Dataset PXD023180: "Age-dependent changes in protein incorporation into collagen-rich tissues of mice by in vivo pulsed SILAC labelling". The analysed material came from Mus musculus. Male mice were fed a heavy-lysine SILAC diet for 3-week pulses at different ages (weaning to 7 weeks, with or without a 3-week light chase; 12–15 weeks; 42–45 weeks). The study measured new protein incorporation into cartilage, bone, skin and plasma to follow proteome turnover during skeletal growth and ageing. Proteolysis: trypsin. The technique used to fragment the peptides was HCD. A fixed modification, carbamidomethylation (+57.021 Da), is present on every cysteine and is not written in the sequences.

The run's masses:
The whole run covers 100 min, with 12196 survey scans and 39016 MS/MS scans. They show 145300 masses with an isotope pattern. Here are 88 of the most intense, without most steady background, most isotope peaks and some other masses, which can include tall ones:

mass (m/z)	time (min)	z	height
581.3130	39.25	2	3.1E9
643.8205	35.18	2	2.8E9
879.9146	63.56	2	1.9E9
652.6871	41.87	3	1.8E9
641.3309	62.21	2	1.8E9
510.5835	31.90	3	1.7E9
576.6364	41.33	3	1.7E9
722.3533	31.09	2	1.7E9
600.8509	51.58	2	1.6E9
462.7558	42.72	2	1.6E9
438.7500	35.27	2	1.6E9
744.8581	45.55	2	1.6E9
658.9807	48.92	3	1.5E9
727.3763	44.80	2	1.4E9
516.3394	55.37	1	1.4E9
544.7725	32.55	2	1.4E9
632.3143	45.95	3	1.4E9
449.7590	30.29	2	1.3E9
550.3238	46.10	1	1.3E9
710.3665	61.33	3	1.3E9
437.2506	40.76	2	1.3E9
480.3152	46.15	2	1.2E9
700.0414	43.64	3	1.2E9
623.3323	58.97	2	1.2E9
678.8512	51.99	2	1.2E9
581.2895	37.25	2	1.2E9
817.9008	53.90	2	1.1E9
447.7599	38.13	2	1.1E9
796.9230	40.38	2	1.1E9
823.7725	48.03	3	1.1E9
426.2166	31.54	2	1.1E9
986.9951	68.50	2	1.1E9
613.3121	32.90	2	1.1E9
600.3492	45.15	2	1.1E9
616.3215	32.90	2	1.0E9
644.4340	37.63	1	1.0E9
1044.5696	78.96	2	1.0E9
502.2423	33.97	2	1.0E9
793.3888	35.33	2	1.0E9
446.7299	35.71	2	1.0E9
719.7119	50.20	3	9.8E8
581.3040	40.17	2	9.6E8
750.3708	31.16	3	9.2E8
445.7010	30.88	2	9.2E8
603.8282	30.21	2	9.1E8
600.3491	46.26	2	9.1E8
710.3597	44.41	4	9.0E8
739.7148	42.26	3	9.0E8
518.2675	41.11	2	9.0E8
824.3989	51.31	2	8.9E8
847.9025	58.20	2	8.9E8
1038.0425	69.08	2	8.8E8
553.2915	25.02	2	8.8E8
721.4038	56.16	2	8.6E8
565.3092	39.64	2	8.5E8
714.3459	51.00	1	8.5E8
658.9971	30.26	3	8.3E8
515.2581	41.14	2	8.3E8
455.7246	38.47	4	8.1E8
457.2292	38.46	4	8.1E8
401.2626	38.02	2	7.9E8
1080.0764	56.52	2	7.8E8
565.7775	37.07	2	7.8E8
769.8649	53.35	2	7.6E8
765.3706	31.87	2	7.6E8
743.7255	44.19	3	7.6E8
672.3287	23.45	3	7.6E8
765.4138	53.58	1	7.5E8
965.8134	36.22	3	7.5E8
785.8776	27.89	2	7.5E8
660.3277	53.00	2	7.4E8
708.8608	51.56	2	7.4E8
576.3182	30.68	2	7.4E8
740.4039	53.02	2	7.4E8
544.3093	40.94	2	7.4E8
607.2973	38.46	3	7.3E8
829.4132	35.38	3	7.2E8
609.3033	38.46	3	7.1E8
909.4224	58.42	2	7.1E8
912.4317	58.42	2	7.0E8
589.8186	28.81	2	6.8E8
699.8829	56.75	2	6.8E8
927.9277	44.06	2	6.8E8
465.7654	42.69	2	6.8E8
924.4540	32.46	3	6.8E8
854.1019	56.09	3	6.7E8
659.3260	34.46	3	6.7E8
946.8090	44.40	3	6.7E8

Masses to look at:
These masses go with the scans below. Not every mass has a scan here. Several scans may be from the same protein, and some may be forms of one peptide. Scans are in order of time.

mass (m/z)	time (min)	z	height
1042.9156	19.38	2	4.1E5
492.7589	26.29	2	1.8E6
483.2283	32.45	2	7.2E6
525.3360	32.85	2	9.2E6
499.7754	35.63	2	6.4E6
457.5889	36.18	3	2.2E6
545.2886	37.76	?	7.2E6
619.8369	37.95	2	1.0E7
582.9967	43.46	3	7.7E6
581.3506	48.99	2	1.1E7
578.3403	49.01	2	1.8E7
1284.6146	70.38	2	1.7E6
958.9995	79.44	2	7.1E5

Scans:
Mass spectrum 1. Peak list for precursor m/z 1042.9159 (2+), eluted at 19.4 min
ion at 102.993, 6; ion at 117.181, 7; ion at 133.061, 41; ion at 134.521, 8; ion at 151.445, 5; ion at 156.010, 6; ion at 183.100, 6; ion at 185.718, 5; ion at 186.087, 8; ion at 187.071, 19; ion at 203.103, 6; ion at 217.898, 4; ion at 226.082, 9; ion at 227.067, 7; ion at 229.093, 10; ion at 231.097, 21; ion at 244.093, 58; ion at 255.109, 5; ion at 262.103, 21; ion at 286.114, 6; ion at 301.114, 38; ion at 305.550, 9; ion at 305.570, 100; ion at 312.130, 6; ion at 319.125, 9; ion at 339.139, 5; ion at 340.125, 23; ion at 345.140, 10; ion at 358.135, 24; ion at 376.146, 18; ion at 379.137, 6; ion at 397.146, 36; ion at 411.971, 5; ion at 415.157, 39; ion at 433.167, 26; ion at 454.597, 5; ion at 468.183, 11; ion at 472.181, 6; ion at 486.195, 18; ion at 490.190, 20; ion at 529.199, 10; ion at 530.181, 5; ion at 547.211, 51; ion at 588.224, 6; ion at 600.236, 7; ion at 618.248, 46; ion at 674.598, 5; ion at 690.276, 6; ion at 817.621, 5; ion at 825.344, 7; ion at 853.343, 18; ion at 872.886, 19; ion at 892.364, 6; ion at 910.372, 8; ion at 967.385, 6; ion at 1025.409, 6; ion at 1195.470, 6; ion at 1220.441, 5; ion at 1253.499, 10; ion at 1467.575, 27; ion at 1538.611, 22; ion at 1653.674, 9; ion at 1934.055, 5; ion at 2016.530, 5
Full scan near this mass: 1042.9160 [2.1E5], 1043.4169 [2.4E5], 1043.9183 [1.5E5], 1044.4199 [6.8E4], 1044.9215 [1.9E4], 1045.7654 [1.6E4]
Possible identities: {"TENAGDQHGGGGGGGSGAAGGGGGEN": "very strong, 99%"}
From: Heterogeneous nuclear ribonucleoprotein L (Hnrnpl, Q8R081)
Interpreted peaks: 244.093 is y2-18, 547.211 is y7, 618.248 is y8, 133.061 is y1, 415.157 is y5-18, 301.114 is y3-18, 1467.575 is b18, 433.167 is y5, 358.135 is y4-18, 1538.611 is b19, 231.097 is b2, 262.103 is y2, 490.190 is y6, 187.071 is internal GE, 376.146 is y4, 853.343 is b8, 529.199 is y7-18, 229.093 is internal GGGG, 345.140 is b3, 319.125 is y3, 910.372 is b9, 186.087 is internal NA, 825.344 is a8, 600.236 is y8-18, 967.385 is b10, 1195.470 is b14, 203.103 is a2, 472.181 is y6-18, 588.224 is b6, 530.181 is y7-17

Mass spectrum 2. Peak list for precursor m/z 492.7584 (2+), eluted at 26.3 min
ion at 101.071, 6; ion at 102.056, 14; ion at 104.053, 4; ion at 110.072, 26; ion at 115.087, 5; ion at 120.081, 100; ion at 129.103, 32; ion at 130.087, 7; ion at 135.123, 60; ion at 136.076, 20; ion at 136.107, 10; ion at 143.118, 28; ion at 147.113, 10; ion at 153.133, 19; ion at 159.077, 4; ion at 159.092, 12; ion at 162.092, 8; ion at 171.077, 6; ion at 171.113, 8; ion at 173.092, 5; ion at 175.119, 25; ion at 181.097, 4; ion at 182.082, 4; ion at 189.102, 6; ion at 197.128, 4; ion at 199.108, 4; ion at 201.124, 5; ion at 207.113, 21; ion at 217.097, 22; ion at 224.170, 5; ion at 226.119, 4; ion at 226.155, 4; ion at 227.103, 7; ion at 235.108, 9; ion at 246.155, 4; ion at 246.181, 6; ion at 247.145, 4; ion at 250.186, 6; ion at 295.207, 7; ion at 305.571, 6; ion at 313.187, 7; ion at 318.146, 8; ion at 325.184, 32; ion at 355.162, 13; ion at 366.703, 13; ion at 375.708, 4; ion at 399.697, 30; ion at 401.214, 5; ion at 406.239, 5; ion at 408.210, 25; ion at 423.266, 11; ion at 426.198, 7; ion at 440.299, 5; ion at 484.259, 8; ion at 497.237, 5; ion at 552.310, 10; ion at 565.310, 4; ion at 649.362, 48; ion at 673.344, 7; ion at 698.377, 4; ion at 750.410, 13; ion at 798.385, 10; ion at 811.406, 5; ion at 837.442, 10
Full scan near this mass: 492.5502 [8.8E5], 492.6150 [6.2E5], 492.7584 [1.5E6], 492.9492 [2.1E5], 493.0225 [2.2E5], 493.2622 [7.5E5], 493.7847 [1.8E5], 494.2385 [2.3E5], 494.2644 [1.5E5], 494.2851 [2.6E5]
Possible identities: {"FSTPEQAAK[Label:13C(6)]": "very strong, 99%"}
From: Heterogeneous nuclear ribonucleoprotein L (Hnrnpl, Q8R081)
Interpreted peaks: 120.081 is immonium F, 135.123 is y1-18, 649.362 is y6, 325.184 is y6(2+), 217.097 is b2-18, 207.113 is a2, 153.133 is y1, 102.056 is immonium E, 355.162 is internal PEQ, 366.703 is y7-18(2+), 750.410 is y7, 423.266 is y4, 552.310 is y5, 136.107 is y1-17, 837.442 is y8, 235.108 is b2, 171.113 is internal TP-28, 318.146 is b3-18, 227.103 is internal PE, 295.207 is y3, 426.198 is internal PEQA, 101.071 is immonium Q, 406.239 is y4-17, 497.237 is internal PEQAA, 224.170 is y2, 199.108 is internal TP, 181.097 is internal TP-18, 375.708 is y7(2+)

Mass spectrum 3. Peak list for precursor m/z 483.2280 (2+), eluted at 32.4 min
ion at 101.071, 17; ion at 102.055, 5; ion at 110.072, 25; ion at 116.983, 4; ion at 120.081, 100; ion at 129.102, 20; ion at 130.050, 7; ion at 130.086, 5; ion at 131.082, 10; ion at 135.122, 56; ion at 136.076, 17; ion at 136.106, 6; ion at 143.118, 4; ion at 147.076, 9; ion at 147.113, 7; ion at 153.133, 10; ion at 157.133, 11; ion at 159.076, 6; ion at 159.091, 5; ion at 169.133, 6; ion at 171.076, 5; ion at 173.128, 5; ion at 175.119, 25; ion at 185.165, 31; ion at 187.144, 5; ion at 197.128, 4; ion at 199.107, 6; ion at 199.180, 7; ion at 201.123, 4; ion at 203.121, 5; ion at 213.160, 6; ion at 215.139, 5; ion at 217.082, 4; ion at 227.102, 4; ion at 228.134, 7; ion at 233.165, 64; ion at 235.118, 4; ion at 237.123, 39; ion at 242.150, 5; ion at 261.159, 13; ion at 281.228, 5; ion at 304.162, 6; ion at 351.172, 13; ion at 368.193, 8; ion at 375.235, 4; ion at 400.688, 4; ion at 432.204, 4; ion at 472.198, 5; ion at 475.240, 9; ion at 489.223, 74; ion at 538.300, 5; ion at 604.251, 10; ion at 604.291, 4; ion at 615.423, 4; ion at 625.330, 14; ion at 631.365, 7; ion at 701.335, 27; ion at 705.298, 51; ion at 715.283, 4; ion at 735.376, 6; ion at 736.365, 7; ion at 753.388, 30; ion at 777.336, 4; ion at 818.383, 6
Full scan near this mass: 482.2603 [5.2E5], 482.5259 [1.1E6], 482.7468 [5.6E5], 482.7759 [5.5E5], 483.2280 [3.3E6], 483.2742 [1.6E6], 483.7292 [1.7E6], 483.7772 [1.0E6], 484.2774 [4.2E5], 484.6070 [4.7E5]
Possible identities: {"FLTDGPCR": "very strong, 99%"}
From: Sclerostin (Sost, Q99P68)
Interpreted peaks: 120.081 is immonium F, 489.223 is y4, 233.165 is a2, 705.298 is y6, 175.119 is y1, 261.159 is b2, 604.251 is y5, 818.383 is y7, 215.139 is internal LT, 472.198 is y4-17, 187.144 is internal LT-28, 432.204 is y3, 197.128 is internal LT-18, 400.688 is y7-18(2+), 217.082 is internal TD

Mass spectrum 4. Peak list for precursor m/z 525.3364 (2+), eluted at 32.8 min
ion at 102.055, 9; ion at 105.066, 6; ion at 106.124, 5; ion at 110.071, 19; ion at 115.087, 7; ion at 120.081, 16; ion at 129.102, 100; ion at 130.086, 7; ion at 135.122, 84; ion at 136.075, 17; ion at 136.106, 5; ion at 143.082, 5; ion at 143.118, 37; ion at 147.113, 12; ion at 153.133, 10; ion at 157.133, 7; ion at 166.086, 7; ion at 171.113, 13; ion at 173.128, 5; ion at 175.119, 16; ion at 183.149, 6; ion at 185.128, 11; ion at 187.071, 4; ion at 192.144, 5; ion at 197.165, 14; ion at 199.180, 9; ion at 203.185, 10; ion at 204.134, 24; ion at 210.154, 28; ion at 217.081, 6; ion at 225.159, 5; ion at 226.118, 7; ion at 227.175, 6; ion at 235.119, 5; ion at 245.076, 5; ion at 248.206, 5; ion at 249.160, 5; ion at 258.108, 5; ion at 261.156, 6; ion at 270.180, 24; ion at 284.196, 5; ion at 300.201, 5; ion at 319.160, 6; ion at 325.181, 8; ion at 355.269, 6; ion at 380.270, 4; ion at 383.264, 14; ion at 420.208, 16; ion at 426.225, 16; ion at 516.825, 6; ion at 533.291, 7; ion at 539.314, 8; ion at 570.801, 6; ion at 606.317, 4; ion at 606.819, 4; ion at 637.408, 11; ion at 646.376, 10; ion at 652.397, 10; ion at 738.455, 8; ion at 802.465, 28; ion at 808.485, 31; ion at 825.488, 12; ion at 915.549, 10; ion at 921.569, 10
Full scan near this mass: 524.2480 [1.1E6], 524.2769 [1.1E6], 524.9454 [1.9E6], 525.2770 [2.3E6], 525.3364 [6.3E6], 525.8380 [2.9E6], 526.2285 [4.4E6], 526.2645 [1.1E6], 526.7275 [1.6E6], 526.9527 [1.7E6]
Possible identities: {"K[Label:13C(6)]IMR[Label:13C(6)]ALDGK[Label:13C(6)]": "moderate, 75%"}
From: Gap junction alpha-10 protein (Gja10, Q9WUS4), if the peptide is right
Interpreted peaks: 135.122 is y1-18, 210.154 is y2, 802.465 is y7, 915.549 is y8, 153.133 is y1, 325.181 is y3, 516.825 is precursor-17(2+), 136.106 is y1-17, 248.206 is b2, 192.144 is y2-18

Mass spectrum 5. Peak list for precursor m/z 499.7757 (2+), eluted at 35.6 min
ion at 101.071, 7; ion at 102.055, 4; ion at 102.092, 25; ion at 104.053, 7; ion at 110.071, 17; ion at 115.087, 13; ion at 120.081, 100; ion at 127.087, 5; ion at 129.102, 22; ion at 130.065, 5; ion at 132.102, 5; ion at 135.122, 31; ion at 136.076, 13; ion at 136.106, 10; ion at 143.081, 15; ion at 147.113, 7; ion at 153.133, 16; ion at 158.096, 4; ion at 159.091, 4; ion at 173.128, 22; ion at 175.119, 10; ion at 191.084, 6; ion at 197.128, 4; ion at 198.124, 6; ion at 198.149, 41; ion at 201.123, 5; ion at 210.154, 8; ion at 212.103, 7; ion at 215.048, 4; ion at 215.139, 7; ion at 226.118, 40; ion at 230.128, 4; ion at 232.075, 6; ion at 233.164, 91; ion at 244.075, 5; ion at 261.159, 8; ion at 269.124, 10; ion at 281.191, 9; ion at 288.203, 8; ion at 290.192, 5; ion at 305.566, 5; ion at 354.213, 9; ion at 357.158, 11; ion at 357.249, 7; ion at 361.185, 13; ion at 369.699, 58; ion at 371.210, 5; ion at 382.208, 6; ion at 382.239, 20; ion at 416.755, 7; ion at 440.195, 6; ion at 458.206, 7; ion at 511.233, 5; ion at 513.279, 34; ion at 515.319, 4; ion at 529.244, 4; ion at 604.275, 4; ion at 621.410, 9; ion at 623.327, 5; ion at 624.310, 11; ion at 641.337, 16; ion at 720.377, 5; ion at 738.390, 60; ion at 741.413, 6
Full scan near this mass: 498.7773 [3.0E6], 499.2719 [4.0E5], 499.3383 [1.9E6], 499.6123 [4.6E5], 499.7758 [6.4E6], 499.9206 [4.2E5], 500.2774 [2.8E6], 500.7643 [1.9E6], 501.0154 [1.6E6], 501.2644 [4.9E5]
Possible identities: {"FIPQMTAGK[Label:13C(6)]": "very strong, 99%"}
From: Long-chain specific acyl-CoA dehydrogenase, mitochondrial (Acadl, P51174)
Interpreted peaks: 120.081 is immonium F, 233.164 is a2, 738.390 is y7, 369.699 is y7(2+), 226.118 is internal PQ, 513.279 is y5, 135.122 is y1-18, 382.239 is y4, 153.133 is y1, 641.337 is y6, 361.185 is y7-17(2+), 624.310 is y6-17, 357.158 is internal PQM, 136.106 is y1-17, 281.191 is y3, 210.154 is y2, 261.159 is b2, 458.206 is internal PQMT, 101.071 is immonium Q, 104.053 is immonium M, 198.124 is internal PQ-28, 720.377 is y7-18, 623.327 is y6-18, 529.244 is internal PQMTA

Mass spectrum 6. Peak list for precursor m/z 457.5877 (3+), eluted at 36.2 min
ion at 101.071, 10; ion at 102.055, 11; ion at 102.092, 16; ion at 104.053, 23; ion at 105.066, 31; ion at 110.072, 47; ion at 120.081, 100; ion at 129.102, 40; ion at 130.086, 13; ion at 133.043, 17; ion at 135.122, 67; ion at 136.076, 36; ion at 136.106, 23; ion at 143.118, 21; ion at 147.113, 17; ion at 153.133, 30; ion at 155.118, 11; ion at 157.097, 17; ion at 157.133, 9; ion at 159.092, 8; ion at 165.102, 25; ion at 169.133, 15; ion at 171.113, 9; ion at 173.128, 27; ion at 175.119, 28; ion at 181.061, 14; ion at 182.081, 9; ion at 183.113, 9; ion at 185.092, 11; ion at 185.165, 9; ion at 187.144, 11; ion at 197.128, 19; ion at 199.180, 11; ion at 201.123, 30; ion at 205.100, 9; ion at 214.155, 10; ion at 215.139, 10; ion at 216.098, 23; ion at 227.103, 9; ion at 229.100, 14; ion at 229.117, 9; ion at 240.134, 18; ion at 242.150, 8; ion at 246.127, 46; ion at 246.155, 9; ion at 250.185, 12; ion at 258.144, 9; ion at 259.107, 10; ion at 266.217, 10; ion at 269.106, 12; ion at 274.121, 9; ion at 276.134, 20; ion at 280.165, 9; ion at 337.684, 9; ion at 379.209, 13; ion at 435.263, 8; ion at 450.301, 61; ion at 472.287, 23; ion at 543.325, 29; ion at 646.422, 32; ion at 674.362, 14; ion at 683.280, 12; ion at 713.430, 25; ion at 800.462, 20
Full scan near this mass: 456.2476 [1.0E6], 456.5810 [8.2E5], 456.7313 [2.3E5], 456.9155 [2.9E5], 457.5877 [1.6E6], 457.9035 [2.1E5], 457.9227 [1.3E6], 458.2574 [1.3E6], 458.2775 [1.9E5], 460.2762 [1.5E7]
Possible identities: {"SQLQHMPVPSIK[Label:13C(6)]": "weak, 60%"}
From: Replication protein A 32 kDa subunit (Rpa2, Q62193), if the peptide is right
Interpreted peaks: 135.122 is y1-18, 450.301 is y4, 110.072 is immonium H, 646.422 is y6, 153.133 is y1, 104.053 is immonium M, 216.098 is b2, 136.106 is y1-17, 101.071 is immonium Q, 266.217 is y2

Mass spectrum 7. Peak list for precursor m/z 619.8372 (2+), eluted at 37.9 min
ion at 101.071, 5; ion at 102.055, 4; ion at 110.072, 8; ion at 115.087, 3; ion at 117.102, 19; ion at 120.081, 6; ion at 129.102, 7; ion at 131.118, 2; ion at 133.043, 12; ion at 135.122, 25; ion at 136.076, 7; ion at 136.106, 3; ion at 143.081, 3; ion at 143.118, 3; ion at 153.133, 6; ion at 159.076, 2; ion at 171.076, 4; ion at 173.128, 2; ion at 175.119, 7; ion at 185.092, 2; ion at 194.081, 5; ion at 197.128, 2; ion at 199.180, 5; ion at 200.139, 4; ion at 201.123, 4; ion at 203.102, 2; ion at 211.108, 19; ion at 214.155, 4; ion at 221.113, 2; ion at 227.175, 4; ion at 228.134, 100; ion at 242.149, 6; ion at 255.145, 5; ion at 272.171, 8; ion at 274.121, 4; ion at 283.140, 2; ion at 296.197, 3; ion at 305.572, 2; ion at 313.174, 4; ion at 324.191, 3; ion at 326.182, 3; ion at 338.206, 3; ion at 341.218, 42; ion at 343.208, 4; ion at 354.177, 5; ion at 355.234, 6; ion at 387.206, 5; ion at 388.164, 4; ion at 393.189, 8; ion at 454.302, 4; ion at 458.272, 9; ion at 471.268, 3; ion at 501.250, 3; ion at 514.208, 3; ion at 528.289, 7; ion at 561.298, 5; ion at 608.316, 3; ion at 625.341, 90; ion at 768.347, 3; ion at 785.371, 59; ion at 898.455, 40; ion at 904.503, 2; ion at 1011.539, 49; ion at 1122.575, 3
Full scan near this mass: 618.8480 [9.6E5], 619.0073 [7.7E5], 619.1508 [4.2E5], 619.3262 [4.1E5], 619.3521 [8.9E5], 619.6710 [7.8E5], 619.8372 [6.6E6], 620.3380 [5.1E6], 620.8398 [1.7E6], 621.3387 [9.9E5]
Possible identities: {"VQLLCPGGAAPR": "very strong, 99%"}
From: Sclerostin (Sost, Q99P68)
Interpreted peaks: 228.134 is b2, 625.341 is y7, 785.371 is y8, 1011.539 is y10, 341.218 is b3, 898.455 is y9, 211.108 is b2-17, 133.043 is immonium C(cam), 272.171 is y2, 393.189 is y8(2+), 528.289 is y6, 175.119 is y1, 355.234 is internal QLL, 242.149 is internal QL, 387.206 is internal LLC, 199.180 is internal LL-28, 255.145 is y2-17, 354.177 is internal PGGAA, 101.071 is immonium Q, 313.174 is y7(2+), 227.175 is internal LL, 454.302 is b4, 214.155 is internal QL-28, 343.208 is y3, 274.121 is internal LC, 200.139 is a2, 471.268 is y5, 115.087 is internal AA-28, 608.316 is y7-17, 326.182 is y3-17, 1122.575 is y11-17, 143.081 is internal AA, 324.191 is b3-17, 768.347 is y8-17, 283.140 is internal PGGA

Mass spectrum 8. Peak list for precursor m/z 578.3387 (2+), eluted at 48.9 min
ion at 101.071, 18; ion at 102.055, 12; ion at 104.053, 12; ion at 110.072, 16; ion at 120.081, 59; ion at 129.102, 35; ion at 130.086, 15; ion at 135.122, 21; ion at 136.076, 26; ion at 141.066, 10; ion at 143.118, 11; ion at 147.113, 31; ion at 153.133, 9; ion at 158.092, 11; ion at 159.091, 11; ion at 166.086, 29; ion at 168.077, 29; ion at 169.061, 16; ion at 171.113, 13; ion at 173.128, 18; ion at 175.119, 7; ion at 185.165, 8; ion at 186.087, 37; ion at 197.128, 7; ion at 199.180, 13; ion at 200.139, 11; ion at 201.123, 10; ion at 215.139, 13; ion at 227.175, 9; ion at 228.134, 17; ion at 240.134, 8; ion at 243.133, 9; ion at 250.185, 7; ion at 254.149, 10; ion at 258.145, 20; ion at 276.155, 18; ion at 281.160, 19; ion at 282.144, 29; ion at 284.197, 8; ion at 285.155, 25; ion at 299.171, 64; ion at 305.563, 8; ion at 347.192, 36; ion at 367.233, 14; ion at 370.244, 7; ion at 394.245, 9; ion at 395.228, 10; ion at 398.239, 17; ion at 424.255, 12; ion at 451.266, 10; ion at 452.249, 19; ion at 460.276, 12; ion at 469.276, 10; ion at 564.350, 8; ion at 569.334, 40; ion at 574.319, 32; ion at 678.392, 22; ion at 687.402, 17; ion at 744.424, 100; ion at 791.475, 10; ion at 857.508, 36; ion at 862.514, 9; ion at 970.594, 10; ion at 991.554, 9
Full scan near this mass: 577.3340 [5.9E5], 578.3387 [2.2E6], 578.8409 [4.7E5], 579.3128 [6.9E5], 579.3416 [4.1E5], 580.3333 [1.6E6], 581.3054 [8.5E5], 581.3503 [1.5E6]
Possible identities: {"QGLLGINIAEK": "very strong, 99%"}
From: Long-chain specific acyl-CoA dehydrogenase, mitochondrial (Acadl, P51174)
Interpreted peaks: 744.424 is y7, 299.171 is b3, 569.334 is precursor-18(2+), 186.087 is b2, 347.192 is y3, 857.508 is y8, 129.102 is y1-18, 574.319 is y5, 147.113 is y1, 168.077 is b2-18, 282.144 is b3-17, 285.155 is internal GIN, 678.392 is b7-18, 258.145 is y2-18, 452.249 is b5-17, 281.160 is b3-18, 101.071 is a1, 276.155 is y2, 228.134 is internal IN, 687.402 is y6, 398.239 is internal LGIN, 169.061 is b2-17, 130.086 is y1-17, 171.113 is internal GL, 199.180 is internal LL-28, 102.055 is immonium E, 460.276 is y4, 158.092 is a2, 200.139 is internal IN-28, 143.118 is internal GL-28, 469.276 is b5, 451.266 is b5-18, 395.228 is b4-17, 970.594 is y9, 791.475 is b8-18, 394.245 is b4-18, 862.514 is b9-18, 227.175 is internal LL, 991.554 is b10-18, 284.197 is internal GLL, 564.350 is b6-18

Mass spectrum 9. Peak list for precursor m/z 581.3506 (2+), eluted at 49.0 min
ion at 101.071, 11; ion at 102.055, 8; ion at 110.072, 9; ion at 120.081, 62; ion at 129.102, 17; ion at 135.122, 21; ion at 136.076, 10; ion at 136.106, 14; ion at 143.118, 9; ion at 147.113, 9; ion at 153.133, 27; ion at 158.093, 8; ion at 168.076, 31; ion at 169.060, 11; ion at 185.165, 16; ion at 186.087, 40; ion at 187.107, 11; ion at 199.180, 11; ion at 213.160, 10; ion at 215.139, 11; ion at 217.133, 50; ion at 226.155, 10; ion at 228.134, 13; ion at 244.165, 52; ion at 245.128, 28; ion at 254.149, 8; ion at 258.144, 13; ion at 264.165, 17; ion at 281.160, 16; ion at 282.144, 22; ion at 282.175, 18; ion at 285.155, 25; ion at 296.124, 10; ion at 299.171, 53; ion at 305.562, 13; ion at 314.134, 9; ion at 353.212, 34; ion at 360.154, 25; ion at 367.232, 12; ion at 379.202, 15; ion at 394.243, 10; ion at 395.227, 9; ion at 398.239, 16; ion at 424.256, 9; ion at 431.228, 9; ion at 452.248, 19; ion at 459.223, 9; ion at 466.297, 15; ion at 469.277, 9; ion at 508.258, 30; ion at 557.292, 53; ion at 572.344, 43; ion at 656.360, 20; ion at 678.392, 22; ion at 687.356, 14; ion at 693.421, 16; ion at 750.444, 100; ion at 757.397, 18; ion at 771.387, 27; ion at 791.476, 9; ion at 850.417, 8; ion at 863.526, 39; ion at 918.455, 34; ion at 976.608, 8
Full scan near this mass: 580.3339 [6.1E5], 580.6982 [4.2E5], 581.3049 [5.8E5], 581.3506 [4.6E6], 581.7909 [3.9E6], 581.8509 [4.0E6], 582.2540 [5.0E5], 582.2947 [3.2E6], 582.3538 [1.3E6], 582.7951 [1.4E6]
Compared with scan 8, the neutral mass is about 6.02 Da heavier. Shared peaks include that scan's b2, b3 and b5. Moved by the same mass: scan 8's y1 to 153.133, y2 to 282.175, y3 to 353.212, y4 to 466.297, y6 to 693.421.
Possible identities: {"QGLLGINIAEK[Label:13C(6)]": "very strong, 99%"}
From: Long-chain specific acyl-CoA dehydrogenase, mitochondrial (Acadl, P51174)
Interpreted peaks: 750.444 is y7, 299.171 is b3, 572.344 is precursor-18(2+), 186.087 is b2, 863.526 is y8, 353.212 is y3, 168.076 is b2-18, 153.133 is y1, 285.155 is internal GIN, 282.144 is b3-17, 678.392 is b7-18, 135.122 is y1-18, 452.248 is b5-17, 282.175 is y2, 264.165 is y2-18, 693.421 is y6, 281.160 is b3-18, 398.239 is internal LGIN, 466.297 is y4, 136.106 is y1-17, 228.134 is internal IN, 101.071 is a1, 169.060 is b2-17, 394.243 is b4-18, 395.227 is b4-17, 791.476 is b8-18, 469.277 is b5, 158.093 is a2, 976.608 is y9, 102.055 is immonium E

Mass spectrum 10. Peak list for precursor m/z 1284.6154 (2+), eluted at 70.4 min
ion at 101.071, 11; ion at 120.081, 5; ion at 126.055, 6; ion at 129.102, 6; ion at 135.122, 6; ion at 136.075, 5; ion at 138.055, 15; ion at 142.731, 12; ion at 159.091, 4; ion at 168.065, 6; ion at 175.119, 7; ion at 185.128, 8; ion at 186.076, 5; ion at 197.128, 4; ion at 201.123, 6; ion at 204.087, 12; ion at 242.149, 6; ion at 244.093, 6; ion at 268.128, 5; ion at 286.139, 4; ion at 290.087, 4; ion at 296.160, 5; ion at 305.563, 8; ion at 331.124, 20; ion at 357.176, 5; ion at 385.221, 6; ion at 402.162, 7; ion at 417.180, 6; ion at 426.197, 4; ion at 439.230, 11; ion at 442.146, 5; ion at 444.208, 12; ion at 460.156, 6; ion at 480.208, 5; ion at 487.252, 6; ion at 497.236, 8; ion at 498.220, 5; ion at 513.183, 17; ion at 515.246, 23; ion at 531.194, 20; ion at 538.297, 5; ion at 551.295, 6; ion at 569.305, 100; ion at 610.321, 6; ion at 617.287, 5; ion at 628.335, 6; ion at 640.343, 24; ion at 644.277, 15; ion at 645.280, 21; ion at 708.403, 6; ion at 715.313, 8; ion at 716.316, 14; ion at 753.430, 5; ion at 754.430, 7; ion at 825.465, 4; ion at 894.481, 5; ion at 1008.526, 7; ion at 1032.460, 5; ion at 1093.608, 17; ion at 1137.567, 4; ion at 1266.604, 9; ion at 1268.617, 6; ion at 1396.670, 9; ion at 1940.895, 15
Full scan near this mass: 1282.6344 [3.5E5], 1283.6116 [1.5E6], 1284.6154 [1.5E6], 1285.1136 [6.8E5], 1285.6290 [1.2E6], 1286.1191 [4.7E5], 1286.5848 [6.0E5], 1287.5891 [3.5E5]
Possible identities: {"SDQIALPDFNAGAMENWGLVTYR": "very strong, 99%"}
From: Aminopeptidase N (Anpep, P97449)
Interpreted peaks: 515.246 is b5, 331.124 is b3, 1940.895 is y17, 444.208 is b4, 101.071 is immonium Q, 439.230 is y3, 1396.670 is y12, 497.236 is b5-18, 175.119 is y1, 1008.526 is y8, 708.403 is y6, 610.321 is b6-18, 628.335 is b6, 487.252 is a5, 1268.617 is y10, 120.081 is immonium F, 894.481 is y7, 136.075 is immonium Y, 357.176 is internal DQI, 538.297 is y4, 498.220 is b5-17, 1137.567 is y9, 426.197 is b4-18, 159.091 is immonium W

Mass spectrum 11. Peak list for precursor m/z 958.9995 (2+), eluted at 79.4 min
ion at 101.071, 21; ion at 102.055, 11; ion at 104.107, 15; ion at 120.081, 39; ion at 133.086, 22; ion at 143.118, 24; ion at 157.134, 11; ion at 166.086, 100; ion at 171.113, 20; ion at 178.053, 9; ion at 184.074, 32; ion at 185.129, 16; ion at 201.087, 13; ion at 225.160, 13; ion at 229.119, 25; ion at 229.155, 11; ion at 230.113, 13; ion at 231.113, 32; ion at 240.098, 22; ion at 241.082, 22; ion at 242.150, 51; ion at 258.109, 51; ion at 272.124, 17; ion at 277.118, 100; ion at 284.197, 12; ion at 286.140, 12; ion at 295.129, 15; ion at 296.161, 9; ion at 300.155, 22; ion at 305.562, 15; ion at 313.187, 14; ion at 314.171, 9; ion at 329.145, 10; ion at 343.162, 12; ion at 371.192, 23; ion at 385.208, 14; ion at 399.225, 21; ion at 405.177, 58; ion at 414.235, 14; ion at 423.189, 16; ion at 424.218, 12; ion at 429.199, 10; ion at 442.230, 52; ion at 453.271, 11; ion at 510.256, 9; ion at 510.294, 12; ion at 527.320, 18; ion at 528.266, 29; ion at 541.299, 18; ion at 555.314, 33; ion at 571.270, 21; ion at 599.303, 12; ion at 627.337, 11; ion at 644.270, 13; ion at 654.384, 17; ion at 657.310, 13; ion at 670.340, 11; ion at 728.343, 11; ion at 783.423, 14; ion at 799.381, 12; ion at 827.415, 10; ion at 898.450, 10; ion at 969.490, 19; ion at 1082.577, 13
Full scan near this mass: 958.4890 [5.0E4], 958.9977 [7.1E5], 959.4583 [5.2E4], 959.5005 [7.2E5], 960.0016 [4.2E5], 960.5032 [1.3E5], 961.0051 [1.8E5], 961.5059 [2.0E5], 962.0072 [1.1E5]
Possible identities: {"GLIDGVVEADLVEALQEF": "very strong, 99%"}
From: Heterogeneous nuclear ribonucleoprotein L (Hnrnpl, Q8R081)
Interpreted peaks: 277.118 is y2-18, 166.086 is y1, 405.177 is y3-18, 442.230 is internal EALQ, 120.081 is immonium F, 555.314 is b6, 143.118 is a2, 371.192 is internal LQE, 300.155 is internal VEA, 101.071 is immonium Q, 399.225 is b4, 171.113 is b2, 969.490 is b10, 527.320 is a6, 272.124 is internal DGV, 654.384 is b7, 423.189 is y3, 295.129 is y2, 313.187 is internal ALQ, 783.423 is b8, 385.208 is internal IDGV, 1082.577 is b11, 284.197 is b3, 286.140 is internal IDG, 102.055 is immonium E, 429.199 is internal EADL, 296.161 is internal EAL-18, 314.171 is internal EAL

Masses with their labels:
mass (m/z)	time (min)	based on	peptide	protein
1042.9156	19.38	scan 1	TENAGDQHGGGGGGGSGAAGGGGGEN	Hnrnpl
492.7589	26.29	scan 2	FSTPEQAAK[Label:13C(6)]	Hnrnpl
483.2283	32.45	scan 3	FLTDGPCR	Sost
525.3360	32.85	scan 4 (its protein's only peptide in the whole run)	K[Label:13C(6)]IMR[Label:13C(6)]ALDGK[Label:13C(6)] (uncertain)	Gja10, if the peptide is right (rests on one peptide)
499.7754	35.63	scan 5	FIPQMTAGK[Label:13C(6)]	Acadl
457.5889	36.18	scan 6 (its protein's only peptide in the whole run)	SQLQHMPVPSIK[Label:13C(6)] (uncertain)	Rpa2, if the peptide is right (rests on one peptide)
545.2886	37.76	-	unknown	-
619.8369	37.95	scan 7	VQLLCPGGAAPR	Sost
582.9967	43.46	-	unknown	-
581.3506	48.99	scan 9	QGLLGINIAEK[Label:13C(6)]	Acadl
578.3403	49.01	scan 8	QGLLGINIAEK	Acadl
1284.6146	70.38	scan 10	SDQIALPDFNAGAMENWGLVTYR	Anpep
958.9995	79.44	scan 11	GLIDGVVEADLVEALQEF	Hnrnpl

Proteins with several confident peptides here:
- Scans 1, 2 and 11: 3 peptides of Heterogeneous nuclear ribonucleoprotein L (Hnrnpl, Q8R081). These scans cover residues 63-88, 105-122 and 482-490 of its 586 residues.
- Scans 3 and 7: 2 peptides of Sclerostin (Sost, Q99P68). These scans cover residues 86-93 and 142-153 of its 211 residues.
- Scans 5, 8 and 9: 2 peptides of Long-chain specific acyl-CoA dehydrogenase, mitochondrial (Acadl, P51174). These scans cover residues 96-106 and 157-165 of its 430 residues.